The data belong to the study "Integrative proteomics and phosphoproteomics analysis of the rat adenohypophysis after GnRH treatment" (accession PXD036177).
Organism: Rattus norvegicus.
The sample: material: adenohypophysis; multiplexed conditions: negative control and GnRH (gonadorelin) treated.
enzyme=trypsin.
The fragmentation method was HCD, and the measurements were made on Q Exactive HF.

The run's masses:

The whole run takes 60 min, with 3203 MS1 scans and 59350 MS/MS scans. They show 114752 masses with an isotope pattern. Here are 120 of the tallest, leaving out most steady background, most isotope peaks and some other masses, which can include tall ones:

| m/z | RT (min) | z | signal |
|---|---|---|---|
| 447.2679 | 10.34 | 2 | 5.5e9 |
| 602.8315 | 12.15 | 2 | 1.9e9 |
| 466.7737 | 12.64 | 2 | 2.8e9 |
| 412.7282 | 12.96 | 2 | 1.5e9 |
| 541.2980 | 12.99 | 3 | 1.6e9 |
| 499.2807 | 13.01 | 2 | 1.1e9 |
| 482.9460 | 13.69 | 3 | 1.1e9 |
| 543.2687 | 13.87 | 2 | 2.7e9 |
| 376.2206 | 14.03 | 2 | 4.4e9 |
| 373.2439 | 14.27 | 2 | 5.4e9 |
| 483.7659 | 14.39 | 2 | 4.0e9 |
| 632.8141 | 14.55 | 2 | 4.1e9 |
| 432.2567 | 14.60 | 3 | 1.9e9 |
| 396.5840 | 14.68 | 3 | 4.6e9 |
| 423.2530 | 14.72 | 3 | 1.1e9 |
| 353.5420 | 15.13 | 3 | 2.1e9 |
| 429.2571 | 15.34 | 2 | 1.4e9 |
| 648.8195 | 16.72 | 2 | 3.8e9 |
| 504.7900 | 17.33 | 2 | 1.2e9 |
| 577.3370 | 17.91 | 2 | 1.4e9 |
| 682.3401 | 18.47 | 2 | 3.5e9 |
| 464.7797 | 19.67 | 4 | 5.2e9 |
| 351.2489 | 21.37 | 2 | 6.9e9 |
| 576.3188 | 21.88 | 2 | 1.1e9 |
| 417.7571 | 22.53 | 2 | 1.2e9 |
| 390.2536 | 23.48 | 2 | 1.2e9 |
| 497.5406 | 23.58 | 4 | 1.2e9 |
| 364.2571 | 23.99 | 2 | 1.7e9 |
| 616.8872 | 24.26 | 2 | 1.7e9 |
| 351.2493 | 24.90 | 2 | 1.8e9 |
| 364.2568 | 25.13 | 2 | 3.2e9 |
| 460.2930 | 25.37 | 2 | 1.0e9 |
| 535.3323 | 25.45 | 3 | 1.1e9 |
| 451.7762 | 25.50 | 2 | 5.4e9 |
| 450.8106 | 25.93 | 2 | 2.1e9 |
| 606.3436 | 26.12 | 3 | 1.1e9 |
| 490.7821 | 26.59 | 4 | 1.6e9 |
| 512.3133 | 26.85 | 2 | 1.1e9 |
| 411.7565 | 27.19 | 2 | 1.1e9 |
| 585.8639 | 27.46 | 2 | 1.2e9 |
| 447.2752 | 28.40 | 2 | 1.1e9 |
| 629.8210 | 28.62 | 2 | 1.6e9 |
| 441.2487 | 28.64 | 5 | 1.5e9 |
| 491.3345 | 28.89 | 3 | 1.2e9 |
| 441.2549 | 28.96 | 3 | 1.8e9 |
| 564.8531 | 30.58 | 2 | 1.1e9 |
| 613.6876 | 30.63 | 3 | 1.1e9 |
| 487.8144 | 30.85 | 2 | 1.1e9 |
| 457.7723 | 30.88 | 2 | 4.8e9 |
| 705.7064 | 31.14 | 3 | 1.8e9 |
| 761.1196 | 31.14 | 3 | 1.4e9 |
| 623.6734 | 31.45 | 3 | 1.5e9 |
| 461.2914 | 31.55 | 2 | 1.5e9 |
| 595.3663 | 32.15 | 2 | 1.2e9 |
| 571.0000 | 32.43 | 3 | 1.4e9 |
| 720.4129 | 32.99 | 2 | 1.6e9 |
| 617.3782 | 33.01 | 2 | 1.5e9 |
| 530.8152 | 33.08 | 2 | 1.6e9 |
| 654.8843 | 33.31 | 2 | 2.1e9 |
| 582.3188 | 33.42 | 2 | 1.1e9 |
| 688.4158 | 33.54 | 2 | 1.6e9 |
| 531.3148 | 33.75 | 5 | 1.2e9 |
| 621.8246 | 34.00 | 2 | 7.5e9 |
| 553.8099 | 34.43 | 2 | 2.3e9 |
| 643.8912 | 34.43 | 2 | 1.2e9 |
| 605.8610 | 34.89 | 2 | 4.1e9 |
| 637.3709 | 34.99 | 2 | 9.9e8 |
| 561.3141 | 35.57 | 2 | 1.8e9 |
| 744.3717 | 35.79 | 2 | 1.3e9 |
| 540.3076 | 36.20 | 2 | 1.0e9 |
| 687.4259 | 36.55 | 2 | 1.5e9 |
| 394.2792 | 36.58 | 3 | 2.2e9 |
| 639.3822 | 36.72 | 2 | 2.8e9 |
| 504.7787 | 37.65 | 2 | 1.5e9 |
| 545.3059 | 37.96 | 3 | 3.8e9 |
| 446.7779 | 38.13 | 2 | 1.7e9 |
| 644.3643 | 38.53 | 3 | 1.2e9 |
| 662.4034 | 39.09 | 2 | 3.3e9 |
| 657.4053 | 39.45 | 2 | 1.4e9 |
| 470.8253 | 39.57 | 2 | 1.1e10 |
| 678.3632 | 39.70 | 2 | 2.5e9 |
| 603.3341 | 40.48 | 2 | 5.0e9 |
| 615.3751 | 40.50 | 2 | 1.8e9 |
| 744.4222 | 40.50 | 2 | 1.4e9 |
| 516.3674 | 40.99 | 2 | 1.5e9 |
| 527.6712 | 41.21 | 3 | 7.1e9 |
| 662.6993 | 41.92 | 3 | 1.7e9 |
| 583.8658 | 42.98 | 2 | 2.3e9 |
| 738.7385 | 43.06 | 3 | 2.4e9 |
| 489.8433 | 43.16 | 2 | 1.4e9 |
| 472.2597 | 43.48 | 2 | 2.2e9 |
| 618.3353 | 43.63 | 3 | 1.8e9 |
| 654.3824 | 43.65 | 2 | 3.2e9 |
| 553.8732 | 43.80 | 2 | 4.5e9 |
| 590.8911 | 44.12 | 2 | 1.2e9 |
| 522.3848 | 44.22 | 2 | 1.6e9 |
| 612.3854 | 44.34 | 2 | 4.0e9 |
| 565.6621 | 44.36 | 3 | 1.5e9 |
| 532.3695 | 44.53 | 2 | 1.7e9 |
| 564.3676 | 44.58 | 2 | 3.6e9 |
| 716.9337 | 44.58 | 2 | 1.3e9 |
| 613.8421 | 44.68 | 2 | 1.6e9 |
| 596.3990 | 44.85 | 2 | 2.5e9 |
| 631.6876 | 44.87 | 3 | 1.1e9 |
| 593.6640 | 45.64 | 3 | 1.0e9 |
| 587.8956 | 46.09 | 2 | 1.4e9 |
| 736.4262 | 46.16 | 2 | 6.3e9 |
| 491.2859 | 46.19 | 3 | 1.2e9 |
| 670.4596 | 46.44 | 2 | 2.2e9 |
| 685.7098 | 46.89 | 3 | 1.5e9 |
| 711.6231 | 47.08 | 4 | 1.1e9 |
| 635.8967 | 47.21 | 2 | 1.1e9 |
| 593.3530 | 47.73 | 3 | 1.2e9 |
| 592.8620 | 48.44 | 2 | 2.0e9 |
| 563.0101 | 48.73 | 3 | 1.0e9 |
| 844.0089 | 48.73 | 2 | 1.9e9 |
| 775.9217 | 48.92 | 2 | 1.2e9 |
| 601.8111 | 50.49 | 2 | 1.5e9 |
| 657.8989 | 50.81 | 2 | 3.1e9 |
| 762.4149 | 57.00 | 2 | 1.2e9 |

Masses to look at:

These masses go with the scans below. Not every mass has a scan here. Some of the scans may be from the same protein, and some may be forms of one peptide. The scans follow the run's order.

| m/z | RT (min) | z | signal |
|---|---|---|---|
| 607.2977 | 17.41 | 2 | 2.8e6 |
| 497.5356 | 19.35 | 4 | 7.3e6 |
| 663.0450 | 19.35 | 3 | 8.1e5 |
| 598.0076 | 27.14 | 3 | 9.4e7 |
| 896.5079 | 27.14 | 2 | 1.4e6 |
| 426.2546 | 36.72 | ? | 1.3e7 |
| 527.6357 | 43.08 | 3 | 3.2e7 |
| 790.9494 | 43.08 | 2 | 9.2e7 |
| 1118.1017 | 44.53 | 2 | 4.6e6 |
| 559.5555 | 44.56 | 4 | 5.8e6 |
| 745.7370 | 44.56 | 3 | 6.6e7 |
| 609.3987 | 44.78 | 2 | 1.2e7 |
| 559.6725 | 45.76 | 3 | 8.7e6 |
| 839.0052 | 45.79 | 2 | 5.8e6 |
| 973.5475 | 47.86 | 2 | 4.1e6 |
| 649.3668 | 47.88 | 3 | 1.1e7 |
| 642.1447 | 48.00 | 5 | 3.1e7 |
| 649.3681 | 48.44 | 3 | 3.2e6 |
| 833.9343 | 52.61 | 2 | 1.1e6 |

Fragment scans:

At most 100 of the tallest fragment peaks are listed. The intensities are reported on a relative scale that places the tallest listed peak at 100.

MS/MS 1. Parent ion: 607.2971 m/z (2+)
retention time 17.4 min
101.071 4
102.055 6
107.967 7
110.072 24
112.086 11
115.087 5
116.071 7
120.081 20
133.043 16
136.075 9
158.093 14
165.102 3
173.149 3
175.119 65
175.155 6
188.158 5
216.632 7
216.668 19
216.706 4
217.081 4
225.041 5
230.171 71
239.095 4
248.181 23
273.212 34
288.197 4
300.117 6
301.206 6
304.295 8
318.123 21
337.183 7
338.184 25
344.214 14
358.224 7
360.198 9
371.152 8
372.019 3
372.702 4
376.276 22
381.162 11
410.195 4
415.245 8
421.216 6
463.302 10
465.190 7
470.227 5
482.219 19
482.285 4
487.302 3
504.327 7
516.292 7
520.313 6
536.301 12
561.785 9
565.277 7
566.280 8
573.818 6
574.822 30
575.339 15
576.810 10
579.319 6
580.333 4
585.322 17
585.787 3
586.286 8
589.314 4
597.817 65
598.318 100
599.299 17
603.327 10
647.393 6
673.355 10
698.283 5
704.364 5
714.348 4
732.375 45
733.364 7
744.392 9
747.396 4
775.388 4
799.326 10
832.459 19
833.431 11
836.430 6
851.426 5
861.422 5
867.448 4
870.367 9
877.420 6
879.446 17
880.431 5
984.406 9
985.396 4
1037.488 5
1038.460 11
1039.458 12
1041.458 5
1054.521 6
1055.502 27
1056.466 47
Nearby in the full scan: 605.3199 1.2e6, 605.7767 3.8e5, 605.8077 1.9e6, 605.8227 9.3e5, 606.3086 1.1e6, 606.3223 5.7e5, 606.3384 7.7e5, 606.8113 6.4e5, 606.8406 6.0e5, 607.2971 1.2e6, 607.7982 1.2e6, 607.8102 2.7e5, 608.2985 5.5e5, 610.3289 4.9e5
Proposed peptide: (tmt)-NATSEFC(cam)R - 99%
From: U4/U6.U5 tri-snRNP-associated protein 1 (Sart1, Q5XIW8)
Fragment assignments: immonium E 102.055; immonium R-NH3 112.086; immonium F 120.081; immonium C(cam) 133.043; y(1)-NH3 158.093; y(1) 175.119; intact tag 230.171; y(2)-NH3 318.123; b(1) 344.214; b(2) 415.245; y(3)-NH3 465.190; y(3) 482.219; b(3) 516.292; b(4)-H2O 585.322; b(4) 603.327; y(5) 698.283; b(5)-H2O 714.348; b(5) 732.375; y(6) 799.326; b(6)-H2O 861.422; y(7) 870.367; b(6) 879.446; b(7) 1039.458

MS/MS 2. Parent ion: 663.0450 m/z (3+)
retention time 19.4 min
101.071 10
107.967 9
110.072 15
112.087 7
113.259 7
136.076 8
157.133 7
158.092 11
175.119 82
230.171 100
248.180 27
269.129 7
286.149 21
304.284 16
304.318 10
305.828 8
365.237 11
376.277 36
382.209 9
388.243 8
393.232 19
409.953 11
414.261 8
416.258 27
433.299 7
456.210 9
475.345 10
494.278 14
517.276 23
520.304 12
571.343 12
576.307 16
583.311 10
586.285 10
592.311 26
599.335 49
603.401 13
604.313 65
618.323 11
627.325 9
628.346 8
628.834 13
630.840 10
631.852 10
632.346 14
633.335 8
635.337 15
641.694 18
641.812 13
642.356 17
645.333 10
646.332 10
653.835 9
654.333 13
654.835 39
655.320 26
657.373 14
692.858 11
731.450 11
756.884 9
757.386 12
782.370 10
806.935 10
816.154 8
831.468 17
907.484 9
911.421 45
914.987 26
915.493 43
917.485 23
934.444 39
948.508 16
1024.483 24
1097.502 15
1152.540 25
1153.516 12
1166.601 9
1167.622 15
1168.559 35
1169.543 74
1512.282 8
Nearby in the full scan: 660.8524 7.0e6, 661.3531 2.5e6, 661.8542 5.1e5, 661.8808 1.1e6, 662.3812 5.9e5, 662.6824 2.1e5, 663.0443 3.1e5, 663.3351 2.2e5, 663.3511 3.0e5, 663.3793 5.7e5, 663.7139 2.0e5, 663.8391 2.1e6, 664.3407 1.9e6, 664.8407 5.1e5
Proposed peptide: (tmt)-WK(tmt)EHGC(cam)QQVK(tmt) - 90%
From: Protein-glutamine gamma-glutamyltransferase 2 (Tgm2, Q9WVJ6)
Fragment assignments: immonium Q 101.071; immonium H 110.072; intact tag 230.171; y(1) 376.277; y(2) 475.345; b(4)²⁺ 520.304; y(3) 603.401; b(6)²⁺ 628.834; p-NH3³⁺ 657.373; b(7)²⁺ 692.858; y(4) 731.450; b(8)²⁺ 756.884; b(8)²⁺ isotope 757.386; y(6) 948.508

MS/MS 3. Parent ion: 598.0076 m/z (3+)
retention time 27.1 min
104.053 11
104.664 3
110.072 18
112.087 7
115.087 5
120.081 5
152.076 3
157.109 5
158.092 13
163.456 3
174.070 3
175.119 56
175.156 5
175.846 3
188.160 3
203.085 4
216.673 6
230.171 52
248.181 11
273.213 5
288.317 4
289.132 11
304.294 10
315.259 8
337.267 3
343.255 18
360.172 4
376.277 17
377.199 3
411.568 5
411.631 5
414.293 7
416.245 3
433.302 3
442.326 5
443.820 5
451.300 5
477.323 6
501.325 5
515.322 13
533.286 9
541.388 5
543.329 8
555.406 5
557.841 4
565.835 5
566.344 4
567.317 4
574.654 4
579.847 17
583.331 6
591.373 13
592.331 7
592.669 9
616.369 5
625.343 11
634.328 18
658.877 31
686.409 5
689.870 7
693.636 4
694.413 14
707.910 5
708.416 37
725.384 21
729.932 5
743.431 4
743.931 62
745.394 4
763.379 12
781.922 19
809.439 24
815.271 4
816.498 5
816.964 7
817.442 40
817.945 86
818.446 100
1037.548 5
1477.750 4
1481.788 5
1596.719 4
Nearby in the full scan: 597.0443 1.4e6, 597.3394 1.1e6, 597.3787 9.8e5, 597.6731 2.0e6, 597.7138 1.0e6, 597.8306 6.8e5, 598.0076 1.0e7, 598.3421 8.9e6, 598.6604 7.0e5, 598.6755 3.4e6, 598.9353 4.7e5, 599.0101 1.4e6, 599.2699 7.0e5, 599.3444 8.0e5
Proposed peptide: (tmt)-LAEK(tmt)EETGVAMR - 99%
From: Protein-glutamine gamma-glutamyltransferase 2 (Tgm2, Q9WVJ6)
Fragment assignments: immonium M 104.053; immonium R-NH3 112.087; y(1)-H2O 157.109; y(1)-NH3 158.092; y(1) 175.119; int AM 203.085; intact tag 230.171; y(2)-NH3 289.132; a(1) 315.259; b(1) 343.255; y(3)-NH3 360.172; y(3) 377.199; b(2) 414.293; b(5)²⁺ 515.322; y(5) 533.286; b(3) 543.329; b(6)²⁺ 579.847; p-NH3³⁺ 592.331; p-NH3³⁺ isotope 592.669; y(9)²⁺ 625.343; y(6) 634.328; b(8)²⁺ 658.877; y(10)²⁺ 689.870; b(9)²⁺ 708.416; y(11)²⁺ 725.384; b(10)²⁺ 743.931; int EK(tmt)EE 745.394; y(7) 763.379

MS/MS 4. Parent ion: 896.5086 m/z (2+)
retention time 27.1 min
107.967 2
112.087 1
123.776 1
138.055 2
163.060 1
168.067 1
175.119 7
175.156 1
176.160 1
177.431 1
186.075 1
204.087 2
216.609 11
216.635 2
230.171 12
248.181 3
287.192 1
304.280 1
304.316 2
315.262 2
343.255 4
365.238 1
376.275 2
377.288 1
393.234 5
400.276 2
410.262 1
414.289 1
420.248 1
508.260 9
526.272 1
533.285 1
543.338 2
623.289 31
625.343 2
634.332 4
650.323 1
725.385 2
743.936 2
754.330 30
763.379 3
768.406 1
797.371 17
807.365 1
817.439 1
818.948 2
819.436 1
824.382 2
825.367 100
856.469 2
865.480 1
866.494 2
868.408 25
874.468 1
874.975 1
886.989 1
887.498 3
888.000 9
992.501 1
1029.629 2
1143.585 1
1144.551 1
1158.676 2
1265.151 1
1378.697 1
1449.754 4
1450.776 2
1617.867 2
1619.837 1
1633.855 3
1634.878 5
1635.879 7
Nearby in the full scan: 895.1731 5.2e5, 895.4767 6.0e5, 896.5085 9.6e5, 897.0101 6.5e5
Same neutral mass as scan 3, at another charge and at about the same time. The peaks in common include scan 3's b(3), b(10)²⁺, y(1), y(5), y(6), y(7), y(9)²⁺ and y(11)²⁺.
Proposed peptide: (tmt)-LAEK(tmt)EETGVAMR - 90%
From: Protein-glutamine gamma-glutamyltransferase 2 (Tgm2, Q9WVJ6)
Fragment assignments: immonium R-NH3 112.087; y(1) 175.119; intact tag 230.171; a(1) 315.262; b(1) 343.255; b(2) 414.289; y(5) 533.285; b(3) 543.338; y(9)²⁺ 625.343; y(6) 634.332; y(11)²⁺ 725.385; b(10)²⁺ 743.936; y(7) 763.379; p-H2O²⁺ 887.498; p-NH3²⁺ 888.000; b(5) 1029.629; b(6) 1158.676; y(10) 1378.697; y(11) 1449.754; b(11) 1617.867

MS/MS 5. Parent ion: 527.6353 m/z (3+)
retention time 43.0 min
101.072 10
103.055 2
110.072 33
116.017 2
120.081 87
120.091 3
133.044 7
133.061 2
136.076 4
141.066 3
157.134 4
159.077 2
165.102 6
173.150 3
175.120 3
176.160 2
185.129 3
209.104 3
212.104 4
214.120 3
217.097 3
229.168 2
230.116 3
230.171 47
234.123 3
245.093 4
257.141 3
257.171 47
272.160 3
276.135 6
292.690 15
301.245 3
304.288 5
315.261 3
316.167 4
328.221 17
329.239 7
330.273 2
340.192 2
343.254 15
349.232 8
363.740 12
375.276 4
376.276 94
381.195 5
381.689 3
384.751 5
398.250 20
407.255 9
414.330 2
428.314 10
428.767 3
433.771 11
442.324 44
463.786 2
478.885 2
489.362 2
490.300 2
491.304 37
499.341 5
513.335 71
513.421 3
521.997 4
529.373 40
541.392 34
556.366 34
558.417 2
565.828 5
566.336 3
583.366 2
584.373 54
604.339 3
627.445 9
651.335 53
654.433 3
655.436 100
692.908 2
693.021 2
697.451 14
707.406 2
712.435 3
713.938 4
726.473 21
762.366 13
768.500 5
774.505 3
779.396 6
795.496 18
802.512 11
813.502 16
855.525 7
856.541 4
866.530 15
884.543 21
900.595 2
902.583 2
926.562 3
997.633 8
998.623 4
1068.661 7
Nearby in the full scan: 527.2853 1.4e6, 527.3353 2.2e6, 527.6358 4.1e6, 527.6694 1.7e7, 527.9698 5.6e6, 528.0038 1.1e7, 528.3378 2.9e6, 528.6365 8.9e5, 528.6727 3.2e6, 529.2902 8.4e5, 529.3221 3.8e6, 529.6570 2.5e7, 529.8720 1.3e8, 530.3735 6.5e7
Proposed peptide: (tmt)-LVVNFQC(cam)DK(tmt) - 99%
From: Protein-glutamine gamma-glutamyltransferase 2 (Tgm2, Q9WVJ6)
Fragment assignments: immonium Q 101.072; immonium F 120.081; immonium C(cam) 133.044; intact tag 230.171; a(1) 315.261; b(1) 343.254; y(1) 376.276; y(4)-H2O²⁺ 381.195; y(4)-NH3²⁺ 381.689; a(2) 414.330; b(2) 442.324; y(2) 491.304; b(3) 541.392; a(4) 627.445; y(3) 651.335; b(4) 655.436; y(4)-NH3 762.366; a(5) 774.505; y(4) 779.396; b(5) 802.512
Likely co-fragmented peptide: (tmt)-VVAGVASALAHK(tmt)/3 at m/z 527.67, with y(2) 513.335; b(4) 556.366; y(3) 584.373; b(6) 726.473; y(5) 768.500; b(7) 813.502; y(6) 855.525; b(8) 884.543; y(7) 926.562; b(9) 997.633; b(10) 1068.661

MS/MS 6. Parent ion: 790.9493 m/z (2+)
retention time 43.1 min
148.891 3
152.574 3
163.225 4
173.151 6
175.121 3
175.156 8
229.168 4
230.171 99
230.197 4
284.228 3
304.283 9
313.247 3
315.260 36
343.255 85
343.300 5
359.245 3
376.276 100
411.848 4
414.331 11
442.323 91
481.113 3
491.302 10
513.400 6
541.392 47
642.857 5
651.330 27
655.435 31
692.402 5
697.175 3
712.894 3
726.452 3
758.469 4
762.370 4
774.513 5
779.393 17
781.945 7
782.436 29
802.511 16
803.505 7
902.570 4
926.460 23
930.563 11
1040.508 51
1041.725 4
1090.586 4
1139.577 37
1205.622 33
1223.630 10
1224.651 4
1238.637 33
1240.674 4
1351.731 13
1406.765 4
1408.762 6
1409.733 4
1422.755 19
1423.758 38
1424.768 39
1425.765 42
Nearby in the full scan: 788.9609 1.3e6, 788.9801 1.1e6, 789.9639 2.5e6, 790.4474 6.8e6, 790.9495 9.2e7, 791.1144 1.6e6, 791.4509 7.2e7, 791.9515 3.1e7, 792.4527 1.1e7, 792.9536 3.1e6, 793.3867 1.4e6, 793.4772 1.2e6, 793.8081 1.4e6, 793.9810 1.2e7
The same neutral mass as scan 5, at another charge and at about the same time. Shared peaks include scan 5's b(2), b(3), b(4), b(5), y(1), y(2), y(3) and y(4).
Proposed peptide: (tmt)-LVVNFQC(cam)DK(tmt) - 99%
From: Protein-glutamine gamma-glutamyltransferase 2 (Tgm2, Q9WVJ6)
Fragment assignments: intact tag 230.171; a(1) 315.260; b(1) 343.255; y(1) 376.276; a(2) 414.331; b(2) 442.323; y(2) 491.302; a(3) 513.400; b(3) 541.392; y(3) 651.330; b(4) 655.435; y(4)-NH3 762.370; a(5) 774.513; y(4) 779.393; p-H2O²⁺ 781.945; p-NH3²⁺ 782.436; b(5) 802.511; a(6) 902.570; y(5) 926.460; b(6) 930.563; y(6) 1040.508; b(7) 1090.586; y(7) 1139.577; b(8) 1205.622; y(8) 1238.637

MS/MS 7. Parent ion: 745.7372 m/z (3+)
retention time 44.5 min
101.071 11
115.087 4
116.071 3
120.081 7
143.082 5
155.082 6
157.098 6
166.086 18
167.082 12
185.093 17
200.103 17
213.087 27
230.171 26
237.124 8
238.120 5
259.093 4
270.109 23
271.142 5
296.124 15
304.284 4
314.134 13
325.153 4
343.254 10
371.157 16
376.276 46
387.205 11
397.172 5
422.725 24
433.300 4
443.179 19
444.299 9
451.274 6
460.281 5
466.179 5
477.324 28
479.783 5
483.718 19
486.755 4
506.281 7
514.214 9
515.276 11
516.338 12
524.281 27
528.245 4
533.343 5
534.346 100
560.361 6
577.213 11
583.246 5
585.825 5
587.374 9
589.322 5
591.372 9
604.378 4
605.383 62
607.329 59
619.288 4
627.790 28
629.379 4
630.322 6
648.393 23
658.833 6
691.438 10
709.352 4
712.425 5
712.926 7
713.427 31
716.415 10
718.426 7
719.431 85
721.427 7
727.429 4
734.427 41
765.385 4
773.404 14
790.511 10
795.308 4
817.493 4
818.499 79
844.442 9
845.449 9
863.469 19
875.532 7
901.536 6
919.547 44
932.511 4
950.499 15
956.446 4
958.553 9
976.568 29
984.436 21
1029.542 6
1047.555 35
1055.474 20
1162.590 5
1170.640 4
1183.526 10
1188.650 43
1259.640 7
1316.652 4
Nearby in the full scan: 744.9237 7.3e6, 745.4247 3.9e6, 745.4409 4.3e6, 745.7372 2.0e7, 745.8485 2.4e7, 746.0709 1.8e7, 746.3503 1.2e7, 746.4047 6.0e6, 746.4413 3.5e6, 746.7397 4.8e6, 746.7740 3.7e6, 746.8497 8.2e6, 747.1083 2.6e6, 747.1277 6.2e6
Proposed peptide: (tmt)-LTFGAVTGPDPSEEAGTK(tmt) - 99%
From: Protein-glutamine gamma-glutamyltransferase 2 (Tgm2, Q9WVJ6)
Fragment assignments: immonium F 120.081; int GP 155.082; int PS-CO 157.098; int PS-H2O 167.082; int PS 185.093; int PD 213.087; intact tag 230.171; int EE 259.093; int GPD 270.109; int PSE-H2O 296.124; int PSE 314.134; b(1) 343.254; int TGPD 371.157; y(1) 376.276; int PDPS 397.172; int PSEE 443.179; b(2) 444.299; y(2) 477.324; int PSEEA 514.214; y(8)-H2O²⁺ 515.276; y(3)-H2O 516.338; y(8)²⁺ 524.281; y(3) 534.346; y(4)-H2O 587.374; b(3) 591.372; y(4) 605.383; y(10)²⁺ 630.322; b(4) 648.393; y(11)²⁺ 658.833; a(5) 691.438; y(12)²⁺ 709.352; y(5)-H2O 716.415; b(5) 719.431; y(5) 734.427; b(6) 818.499; y(6) 863.469; b(7)-H2O 901.536; b(7) 919.547; y(7) 950.499; b(8)-H2O 958.553; b(8) 976.568; y(8)-H2O 1029.542; y(8) 1047.555; y(9) 1162.590; b(10)-H2O 1170.640; b(10) 1188.650; y(10) 1259.640; y(11) 1316.652

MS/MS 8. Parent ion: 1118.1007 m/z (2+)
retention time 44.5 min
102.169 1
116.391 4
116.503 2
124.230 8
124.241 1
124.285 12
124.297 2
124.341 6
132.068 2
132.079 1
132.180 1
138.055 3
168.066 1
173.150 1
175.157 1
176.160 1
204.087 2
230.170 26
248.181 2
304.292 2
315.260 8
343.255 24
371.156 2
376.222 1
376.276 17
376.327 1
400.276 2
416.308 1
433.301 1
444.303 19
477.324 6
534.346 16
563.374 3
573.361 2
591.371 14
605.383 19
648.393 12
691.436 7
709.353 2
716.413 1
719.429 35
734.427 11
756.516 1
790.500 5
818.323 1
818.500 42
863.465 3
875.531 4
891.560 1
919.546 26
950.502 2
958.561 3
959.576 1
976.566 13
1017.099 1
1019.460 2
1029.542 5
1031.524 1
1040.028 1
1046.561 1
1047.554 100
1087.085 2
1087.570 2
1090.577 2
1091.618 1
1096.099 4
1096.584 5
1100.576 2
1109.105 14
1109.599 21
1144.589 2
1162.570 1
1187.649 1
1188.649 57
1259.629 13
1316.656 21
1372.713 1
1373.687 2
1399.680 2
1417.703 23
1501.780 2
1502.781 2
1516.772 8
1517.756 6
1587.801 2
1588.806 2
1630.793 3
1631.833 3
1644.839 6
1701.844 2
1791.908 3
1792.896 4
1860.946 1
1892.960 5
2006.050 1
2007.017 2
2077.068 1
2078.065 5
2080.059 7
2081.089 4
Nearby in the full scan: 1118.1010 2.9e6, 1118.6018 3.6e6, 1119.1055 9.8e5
The same neutral mass as scan 7, in a different charge state and at about the same time. Recurring here: that scan's y(5), y(6), y(7), y(8), y(9), y(10), y(11) and y(12)²⁺.
Proposed peptide: (tmt)-LTFGAVTGPDPSEEAGTK(tmt) - 99%
From: Protein-glutamine gamma-glutamyltransferase 2 (Tgm2, Q9WVJ6)
Fragment assignments: intact tag 230.170; a(1) 315.260; b(1) 343.255; int TGPD 371.156; y(1) 376.276; a(2) 416.308; b(2) 444.303; y(2) 477.324; y(3) 534.346; a(3) 563.374; b(3)-H2O 573.361; b(3) 591.371; y(4) 605.383; b(4) 648.393; a(5) 691.436; y(12)²⁺ 709.353; y(5)-H2O 716.413; b(5) 719.429; y(5) 734.427; a(6) 790.500; b(6) 818.500; y(6) 863.465; b(7) 919.546; y(7) 950.502; b(8)-H2O 958.561; b(8) 976.566; y(8)-H2O 1029.542; y(8) 1047.554; p-H2O²⁺ 1109.105; p-H2O²⁺ isotope 1109.599; y(9) 1162.570; b(10) 1188.649; y(10) 1259.629; y(11) 1316.656; y(12)-H2O 1399.680; y(12) 1417.703; b(13) 1501.780; b(13) isotope 1502.781; y(13) 1516.772; y(14) 1587.801; y(14) isotope 1588.806; y(15) 1644.839; b(15) 1701.844; y(16) 1791.908; y(17) 1892.960

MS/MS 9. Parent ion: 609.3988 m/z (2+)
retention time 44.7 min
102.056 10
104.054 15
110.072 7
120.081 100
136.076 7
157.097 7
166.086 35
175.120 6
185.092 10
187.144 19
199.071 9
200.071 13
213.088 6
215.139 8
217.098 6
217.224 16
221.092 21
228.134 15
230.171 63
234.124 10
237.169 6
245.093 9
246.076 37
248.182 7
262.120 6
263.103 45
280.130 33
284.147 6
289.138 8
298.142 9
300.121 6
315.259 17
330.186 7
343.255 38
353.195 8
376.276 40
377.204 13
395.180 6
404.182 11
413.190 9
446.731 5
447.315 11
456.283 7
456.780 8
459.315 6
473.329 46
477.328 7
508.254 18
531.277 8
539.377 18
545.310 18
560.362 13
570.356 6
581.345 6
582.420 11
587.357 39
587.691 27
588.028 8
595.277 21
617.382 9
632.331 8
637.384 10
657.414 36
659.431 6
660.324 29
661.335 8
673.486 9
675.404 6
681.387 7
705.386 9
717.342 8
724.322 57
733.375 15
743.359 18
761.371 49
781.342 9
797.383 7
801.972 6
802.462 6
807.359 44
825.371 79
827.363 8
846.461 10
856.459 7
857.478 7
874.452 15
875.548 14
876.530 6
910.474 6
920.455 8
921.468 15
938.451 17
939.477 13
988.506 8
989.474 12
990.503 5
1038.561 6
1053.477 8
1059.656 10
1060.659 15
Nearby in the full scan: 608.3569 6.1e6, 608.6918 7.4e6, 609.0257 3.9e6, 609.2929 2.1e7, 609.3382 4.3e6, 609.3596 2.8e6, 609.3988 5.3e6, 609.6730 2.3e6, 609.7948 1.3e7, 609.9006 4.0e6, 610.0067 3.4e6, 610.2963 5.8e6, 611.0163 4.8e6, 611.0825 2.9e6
Proposed peptide: (tmt)-LSDLIAK(tmt) - 35% / (tmt)-ISDILAK(tmt) - 20% / (tmt)-ISDLLAK(tmt) - 20% / another sequence or form - 25%
From: HBS1-like translational GTPase (Hbs1l, A0A8I6GEM5) (or a close relative), if the peptide is right
Fragment assignments, taking the likeliest candidate: intact tag 230.171; a(1) 315.259; b(1) 343.255; y(1) 376.276; y(2) 447.315; b(3) 545.310; y(4) 673.486; y(6) 875.548
Likely co-fragmented peptide: (tmt)-M(ox)MSETLNF/2 at m/z 609.29, with y(1) 166.086; y(2) 280.130; b(3) 595.277; b(4) 724.322; b(5) 825.371; b(6) 938.451

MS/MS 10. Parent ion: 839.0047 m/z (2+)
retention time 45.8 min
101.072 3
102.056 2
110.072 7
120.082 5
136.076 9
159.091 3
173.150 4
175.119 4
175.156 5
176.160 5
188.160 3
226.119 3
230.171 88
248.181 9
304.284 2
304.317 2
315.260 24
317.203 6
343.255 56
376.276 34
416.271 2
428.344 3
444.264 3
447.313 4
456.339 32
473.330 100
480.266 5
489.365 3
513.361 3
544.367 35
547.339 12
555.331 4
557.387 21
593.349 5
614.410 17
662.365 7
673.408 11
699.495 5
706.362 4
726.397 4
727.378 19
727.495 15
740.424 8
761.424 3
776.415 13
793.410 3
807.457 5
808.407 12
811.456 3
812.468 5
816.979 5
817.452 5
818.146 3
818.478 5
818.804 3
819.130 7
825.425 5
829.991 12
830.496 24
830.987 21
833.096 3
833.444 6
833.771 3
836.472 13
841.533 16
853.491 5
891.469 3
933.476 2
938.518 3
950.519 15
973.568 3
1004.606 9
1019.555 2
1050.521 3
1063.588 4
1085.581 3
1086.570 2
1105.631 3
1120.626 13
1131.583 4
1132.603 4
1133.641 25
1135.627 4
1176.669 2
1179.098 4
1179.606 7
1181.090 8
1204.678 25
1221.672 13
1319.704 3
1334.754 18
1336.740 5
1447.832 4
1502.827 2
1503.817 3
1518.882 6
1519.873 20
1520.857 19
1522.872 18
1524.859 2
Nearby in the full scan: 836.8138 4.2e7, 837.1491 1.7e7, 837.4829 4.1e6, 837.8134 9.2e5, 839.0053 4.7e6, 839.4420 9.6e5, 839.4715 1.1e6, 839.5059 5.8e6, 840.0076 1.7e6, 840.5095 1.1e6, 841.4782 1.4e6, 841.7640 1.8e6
Proposed peptide: (tmt)-ILTGLNYEAPK(tmt) - 99%
From: Sterol-4-alpha-carboxylate 3-dehydrogenase, decarboxylating (Nsdhl, Q5PPL3)
Fragment assignments: immonium E 102.056; immonium Y 136.076; intact tag 230.171; a(1) 315.260; b(1) 343.255; y(1) 376.276; a(2) 428.344; b(2) 456.339; y(2) 473.330; y(3) 544.367; b(3) 557.387; b(4) 614.410; y(4) 673.408; a(5) 699.495; b(5) 727.495; p-H2O²⁺ 829.991; p-NH3²⁺ 830.496; y(5) 836.472; b(6) 841.533; y(6) 950.519; b(7) 1004.606; y(8) 1120.626; b(8) 1133.641; b(9) 1204.678; y(9) 1221.672; y(10) 1334.754
Likely co-fragmented peptide: (tmt)-SYIFIYDGNK(tmt)/2 at m/z 839.47, with b(2) 480.266; y(3) 547.339; b(3) 593.349; y(4) 662.365; b(4) 740.424; y(6) 938.518; y(7) 1085.581

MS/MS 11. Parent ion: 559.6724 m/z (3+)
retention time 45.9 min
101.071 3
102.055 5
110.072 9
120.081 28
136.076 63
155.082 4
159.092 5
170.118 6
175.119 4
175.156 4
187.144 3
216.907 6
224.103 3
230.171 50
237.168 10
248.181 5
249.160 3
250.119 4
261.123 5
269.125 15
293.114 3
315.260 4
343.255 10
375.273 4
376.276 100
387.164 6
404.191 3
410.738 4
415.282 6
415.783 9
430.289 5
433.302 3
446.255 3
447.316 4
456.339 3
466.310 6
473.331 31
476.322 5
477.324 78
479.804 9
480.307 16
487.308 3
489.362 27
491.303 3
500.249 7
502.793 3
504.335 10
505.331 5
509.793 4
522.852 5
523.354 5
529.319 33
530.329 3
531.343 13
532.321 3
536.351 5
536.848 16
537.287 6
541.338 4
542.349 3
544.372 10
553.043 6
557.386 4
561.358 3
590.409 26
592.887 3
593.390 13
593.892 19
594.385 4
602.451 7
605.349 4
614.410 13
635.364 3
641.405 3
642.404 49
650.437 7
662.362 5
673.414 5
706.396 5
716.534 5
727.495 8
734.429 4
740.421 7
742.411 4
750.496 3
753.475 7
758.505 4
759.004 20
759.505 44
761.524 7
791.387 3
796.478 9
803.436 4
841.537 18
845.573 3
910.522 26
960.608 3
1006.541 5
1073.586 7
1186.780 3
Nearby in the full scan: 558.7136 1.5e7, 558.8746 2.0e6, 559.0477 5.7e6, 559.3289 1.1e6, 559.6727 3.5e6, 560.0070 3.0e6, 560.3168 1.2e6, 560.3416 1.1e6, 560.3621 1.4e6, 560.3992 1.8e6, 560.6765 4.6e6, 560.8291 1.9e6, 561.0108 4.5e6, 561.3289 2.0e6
The same neutral mass as scan 10, in a different charge state and at about the same time. The peaks in common include that scan's b(3), b(4), b(5), b(6), y(1), y(2), y(3) and y(4).
Proposed peptide: (tmt)-ILTGLNYEAPK(tmt) - 99%
From: Sterol-4-alpha-carboxylate 3-dehydrogenase, decarboxylating (Nsdhl, Q5PPL3)
Fragment assignments: immonium E 102.055; immonium Y 136.076; intact tag 230.171; y(2)²⁺ 237.168; a(1) 315.260; b(1) 343.255; y(1) 376.276; b(2) 456.339; y(2) 473.331; y(3) 544.372; b(3) 557.386; b(4) 614.410; y(4) 673.414; b(5) 727.495; b(6) 841.537

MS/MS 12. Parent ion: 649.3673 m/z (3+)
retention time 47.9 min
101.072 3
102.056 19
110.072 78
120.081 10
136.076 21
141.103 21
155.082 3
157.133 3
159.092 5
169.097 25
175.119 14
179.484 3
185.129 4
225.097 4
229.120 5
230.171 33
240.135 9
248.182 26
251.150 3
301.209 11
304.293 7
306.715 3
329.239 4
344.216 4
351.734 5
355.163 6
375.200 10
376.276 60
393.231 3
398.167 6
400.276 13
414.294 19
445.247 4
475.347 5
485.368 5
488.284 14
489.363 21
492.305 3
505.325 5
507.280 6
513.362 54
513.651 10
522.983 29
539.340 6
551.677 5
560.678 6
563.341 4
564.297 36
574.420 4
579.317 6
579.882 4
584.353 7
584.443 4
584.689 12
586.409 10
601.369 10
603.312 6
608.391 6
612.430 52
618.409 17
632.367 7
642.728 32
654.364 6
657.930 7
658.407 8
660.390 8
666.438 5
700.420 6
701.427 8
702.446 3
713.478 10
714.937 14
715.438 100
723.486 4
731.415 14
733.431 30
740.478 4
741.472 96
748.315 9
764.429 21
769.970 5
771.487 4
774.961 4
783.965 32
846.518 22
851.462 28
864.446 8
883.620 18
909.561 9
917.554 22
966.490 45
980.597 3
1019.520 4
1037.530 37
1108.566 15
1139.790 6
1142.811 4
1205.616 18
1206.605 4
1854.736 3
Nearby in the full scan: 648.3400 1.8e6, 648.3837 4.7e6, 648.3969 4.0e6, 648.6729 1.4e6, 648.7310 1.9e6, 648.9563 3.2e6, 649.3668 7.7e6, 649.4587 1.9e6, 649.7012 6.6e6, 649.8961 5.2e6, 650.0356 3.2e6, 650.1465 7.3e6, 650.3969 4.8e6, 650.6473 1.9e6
Proposed peptide: (tmt)-GLLVEPAAN(deam)SYLLAER - 99%
From: Protein-glutamine gamma-glutamyltransferase 2 (Tgm2, Q9WVJ6)
Fragment assignments: immonium E 102.056; immonium Y 136.076; y(1) 175.119; intact tag 230.171; int PAA 240.135; int PAAN(deam) 355.163; y(3) 375.200; b(2) 400.276; a(3) 485.368; y(4) 488.284; b(3) 513.362; y(5) 601.369; y(11)²⁺ 603.312; b(4) 612.430; a(5) 713.478; b(5) 741.472; y(6) 764.429; y(7) 851.462; b(7) 909.561; y(8) 966.490; b(8) 980.597; y(9)-H2O 1019.520; y(9) 1037.530; y(10) 1108.566; y(11) 1205.616

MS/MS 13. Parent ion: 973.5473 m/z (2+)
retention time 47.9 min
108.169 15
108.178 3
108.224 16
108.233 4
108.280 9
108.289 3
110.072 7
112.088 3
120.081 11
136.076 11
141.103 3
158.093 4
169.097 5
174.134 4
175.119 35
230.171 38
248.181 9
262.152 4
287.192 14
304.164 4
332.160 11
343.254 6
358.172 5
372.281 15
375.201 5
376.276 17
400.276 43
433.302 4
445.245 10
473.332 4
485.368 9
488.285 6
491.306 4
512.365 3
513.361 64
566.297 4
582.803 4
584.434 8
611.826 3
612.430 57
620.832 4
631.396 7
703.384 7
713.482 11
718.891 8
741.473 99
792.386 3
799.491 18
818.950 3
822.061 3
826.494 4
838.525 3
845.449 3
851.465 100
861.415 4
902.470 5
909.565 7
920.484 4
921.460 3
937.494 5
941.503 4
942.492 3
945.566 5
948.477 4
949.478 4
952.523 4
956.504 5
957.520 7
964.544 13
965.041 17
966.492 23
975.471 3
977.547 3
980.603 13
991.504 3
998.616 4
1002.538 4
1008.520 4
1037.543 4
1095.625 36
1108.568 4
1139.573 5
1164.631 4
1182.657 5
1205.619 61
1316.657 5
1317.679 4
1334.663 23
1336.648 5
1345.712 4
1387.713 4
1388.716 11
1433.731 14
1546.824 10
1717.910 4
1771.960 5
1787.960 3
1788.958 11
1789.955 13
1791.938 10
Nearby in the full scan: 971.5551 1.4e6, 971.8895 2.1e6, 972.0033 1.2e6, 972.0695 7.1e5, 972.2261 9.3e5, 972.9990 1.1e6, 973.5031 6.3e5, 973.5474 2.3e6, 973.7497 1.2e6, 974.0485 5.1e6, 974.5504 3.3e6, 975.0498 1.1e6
The same neutral mass as scan 12, at another charge and at about the same time. Recurring here: that scan's b(8), y(1), y(3), y(4), y(7), y(8), y(10) and y(11).
Proposed peptide: (tmt)-GLLVEPAAN(deam)SYLLAER - 99%
From: Protein-glutamine gamma-glutamyltransferase 2 (Tgm2, Q9WVJ6)
Fragment assignments: immonium R-NH3 112.088; immonium Y 136.076; int PA-CO 141.103; y(1)-NH3 158.093; int PA 169.097; y(1) 175.119; intact tag 230.171; b(1) 287.192; y(2) 304.164; y(3)-NH3 358.172; a(2) 372.281; y(3) 375.201; b(2) 400.276; a(3) 485.368; y(4) 488.285; b(3) 513.361; a(4) 584.434; b(4) 612.430; a(5) 713.482; b(5) 741.473; b(6) 838.525; y(7) 851.465; b(7) 909.565; y(8)-H2O 948.477; y(8)-H2O isotope 949.478; p-H2O²⁺ 964.544; p-NH3²⁺ 965.041; y(8) 966.492; b(8) 980.603; b(9) 1095.625; y(10) 1108.568; b(10) 1182.657; y(11) 1205.619; y(12)-H2O 1316.657; y(12) 1334.663; b(11) 1345.712; y(13) 1433.731; y(14) 1546.824; b(15) 1771.960

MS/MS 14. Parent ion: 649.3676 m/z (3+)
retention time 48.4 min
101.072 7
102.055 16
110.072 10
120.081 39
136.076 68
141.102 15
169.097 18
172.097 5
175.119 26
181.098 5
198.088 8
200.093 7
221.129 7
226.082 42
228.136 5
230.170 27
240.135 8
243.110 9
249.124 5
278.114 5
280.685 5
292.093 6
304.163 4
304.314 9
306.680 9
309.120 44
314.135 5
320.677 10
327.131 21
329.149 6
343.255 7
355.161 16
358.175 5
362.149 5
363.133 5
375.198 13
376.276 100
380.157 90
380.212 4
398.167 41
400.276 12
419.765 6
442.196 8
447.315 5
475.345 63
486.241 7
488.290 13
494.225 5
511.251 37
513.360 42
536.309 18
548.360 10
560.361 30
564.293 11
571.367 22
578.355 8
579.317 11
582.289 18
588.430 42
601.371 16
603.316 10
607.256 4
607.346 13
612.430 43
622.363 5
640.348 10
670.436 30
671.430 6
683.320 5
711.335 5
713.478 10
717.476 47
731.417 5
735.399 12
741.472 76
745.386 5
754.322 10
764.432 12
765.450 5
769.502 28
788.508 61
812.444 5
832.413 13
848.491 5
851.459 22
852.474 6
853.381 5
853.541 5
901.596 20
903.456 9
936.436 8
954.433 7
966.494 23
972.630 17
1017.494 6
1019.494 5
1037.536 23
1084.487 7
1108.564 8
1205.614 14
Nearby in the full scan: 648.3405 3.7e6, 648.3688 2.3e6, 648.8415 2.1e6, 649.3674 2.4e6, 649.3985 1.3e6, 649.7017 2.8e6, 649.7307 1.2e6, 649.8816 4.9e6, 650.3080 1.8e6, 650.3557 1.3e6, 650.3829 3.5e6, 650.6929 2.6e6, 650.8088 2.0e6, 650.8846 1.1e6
Same precursor as scan 12. Recurring here: scan 12's y(5), y(6), y(7), y(8), y(9), y(10), y(11) and y(11)²⁺.
Proposed peptide: (tmt)-GLLVEPAAN(deam)SYLLAER - 98%
From: Protein-glutamine gamma-glutamyltransferase 2 (Tgm2, Q9WVJ6)
Fragment assignments: immonium E 102.055; immonium Y 136.076; y(1) 175.119; intact tag 230.170; int PAA 240.135; y(2) 304.163; int PAAN(deam) 355.161; y(3)-NH3 358.175; y(3) 375.198; b(2) 400.276; int PAAN(deam)S 442.196; y(4) 488.290; b(3) 513.360; y(5) 601.371; y(11)²⁺ 603.316; b(4) 612.430; a(5) 713.478; b(5) 741.472; y(6) 764.432; y(7) 851.459; y(8) 966.494; y(9) 1037.536; y(10) 1108.564; y(11) 1205.614

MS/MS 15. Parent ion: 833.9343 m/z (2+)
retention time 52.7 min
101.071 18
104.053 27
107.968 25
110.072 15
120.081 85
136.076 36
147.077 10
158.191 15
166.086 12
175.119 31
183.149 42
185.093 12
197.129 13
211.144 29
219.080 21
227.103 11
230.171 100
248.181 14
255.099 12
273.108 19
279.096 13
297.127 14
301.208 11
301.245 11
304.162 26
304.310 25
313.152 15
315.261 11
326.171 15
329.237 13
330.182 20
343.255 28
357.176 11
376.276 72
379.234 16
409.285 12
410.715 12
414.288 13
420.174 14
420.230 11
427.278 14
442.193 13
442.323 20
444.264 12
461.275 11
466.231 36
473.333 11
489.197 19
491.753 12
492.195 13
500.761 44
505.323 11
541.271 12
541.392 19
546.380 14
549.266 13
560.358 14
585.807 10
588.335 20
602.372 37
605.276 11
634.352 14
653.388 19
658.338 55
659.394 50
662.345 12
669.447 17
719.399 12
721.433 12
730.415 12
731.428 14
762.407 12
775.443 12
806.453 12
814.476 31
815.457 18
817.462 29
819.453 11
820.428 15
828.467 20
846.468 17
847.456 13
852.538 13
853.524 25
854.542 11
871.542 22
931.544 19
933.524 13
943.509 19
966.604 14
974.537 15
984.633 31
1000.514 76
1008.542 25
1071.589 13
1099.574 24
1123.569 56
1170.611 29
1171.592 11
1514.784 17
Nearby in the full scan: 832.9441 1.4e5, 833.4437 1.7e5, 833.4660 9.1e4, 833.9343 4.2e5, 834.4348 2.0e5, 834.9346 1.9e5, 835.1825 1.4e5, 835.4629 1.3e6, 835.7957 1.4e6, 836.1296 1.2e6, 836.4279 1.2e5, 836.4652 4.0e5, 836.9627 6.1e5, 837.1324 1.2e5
Proposed peptide: no reliable match

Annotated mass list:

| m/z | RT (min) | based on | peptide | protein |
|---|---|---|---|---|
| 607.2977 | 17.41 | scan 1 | (tmt)-NATSEFC(cam)R | Sart1 |
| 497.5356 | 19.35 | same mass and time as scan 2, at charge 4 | (tmt)-WK(tmt)EHGC(cam)QQVK(tmt) | Tgm2 |
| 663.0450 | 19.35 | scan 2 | (tmt)-WK(tmt)EHGC(cam)QQVK(tmt) | Tgm2 |
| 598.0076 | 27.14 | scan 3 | (tmt)-LAEK(tmt)EETGVAMR | Tgm2 |
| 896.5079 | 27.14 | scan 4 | (tmt)-LAEK(tmt)EETGVAMR | Tgm2 |
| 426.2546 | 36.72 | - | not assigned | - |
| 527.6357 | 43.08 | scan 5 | (tmt)-LVVNFQC(cam)DK(tmt) | Tgm2 |
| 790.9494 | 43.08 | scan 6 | (tmt)-LVVNFQC(cam)DK(tmt) | Tgm2 |
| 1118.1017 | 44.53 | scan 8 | (tmt)-LTFGAVTGPDPSEEAGTK(tmt) | Tgm2 |
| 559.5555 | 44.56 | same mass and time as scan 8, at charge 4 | (tmt)-LTFGAVTGPDPSEEAGTK(tmt) | Tgm2 |
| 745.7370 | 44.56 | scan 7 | (tmt)-LTFGAVTGPDPSEEAGTK(tmt) | Tgm2 |
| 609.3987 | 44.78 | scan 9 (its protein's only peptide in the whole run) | (tmt)-LSDLIAK(tmt) (only a guess) | Hbs1l (or a close relative), if the peptide is right (rests on one peptide) |
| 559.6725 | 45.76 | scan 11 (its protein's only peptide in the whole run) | (tmt)-ILTGLNYEAPK(tmt) | Nsdhl (rests on one peptide) |
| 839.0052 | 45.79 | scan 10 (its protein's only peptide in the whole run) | (tmt)-ILTGLNYEAPK(tmt) | Nsdhl (rests on one peptide) |
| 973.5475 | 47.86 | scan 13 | (tmt)-GLLVEPAAN(deam)SYLLAER | Tgm2 |
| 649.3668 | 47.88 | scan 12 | (tmt)-GLLVEPAAN(deam)SYLLAER | Tgm2 |
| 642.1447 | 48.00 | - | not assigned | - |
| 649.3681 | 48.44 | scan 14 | (tmt)-GLLVEPAAN(deam)SYLLAER | Tgm2 |
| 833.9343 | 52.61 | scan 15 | not assigned | - |

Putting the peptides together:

- Scans 2, 3, 4, 5, 6, 7, 8, 12, 13 and 14: 5 peptides of Protein-glutamine gamma-glutamyltransferase 2 (Tgm2, Q9WVJ6). These scans cover residues 57-74, 264-273, 465-476, 564-579 and 663-671 of its 686 residues.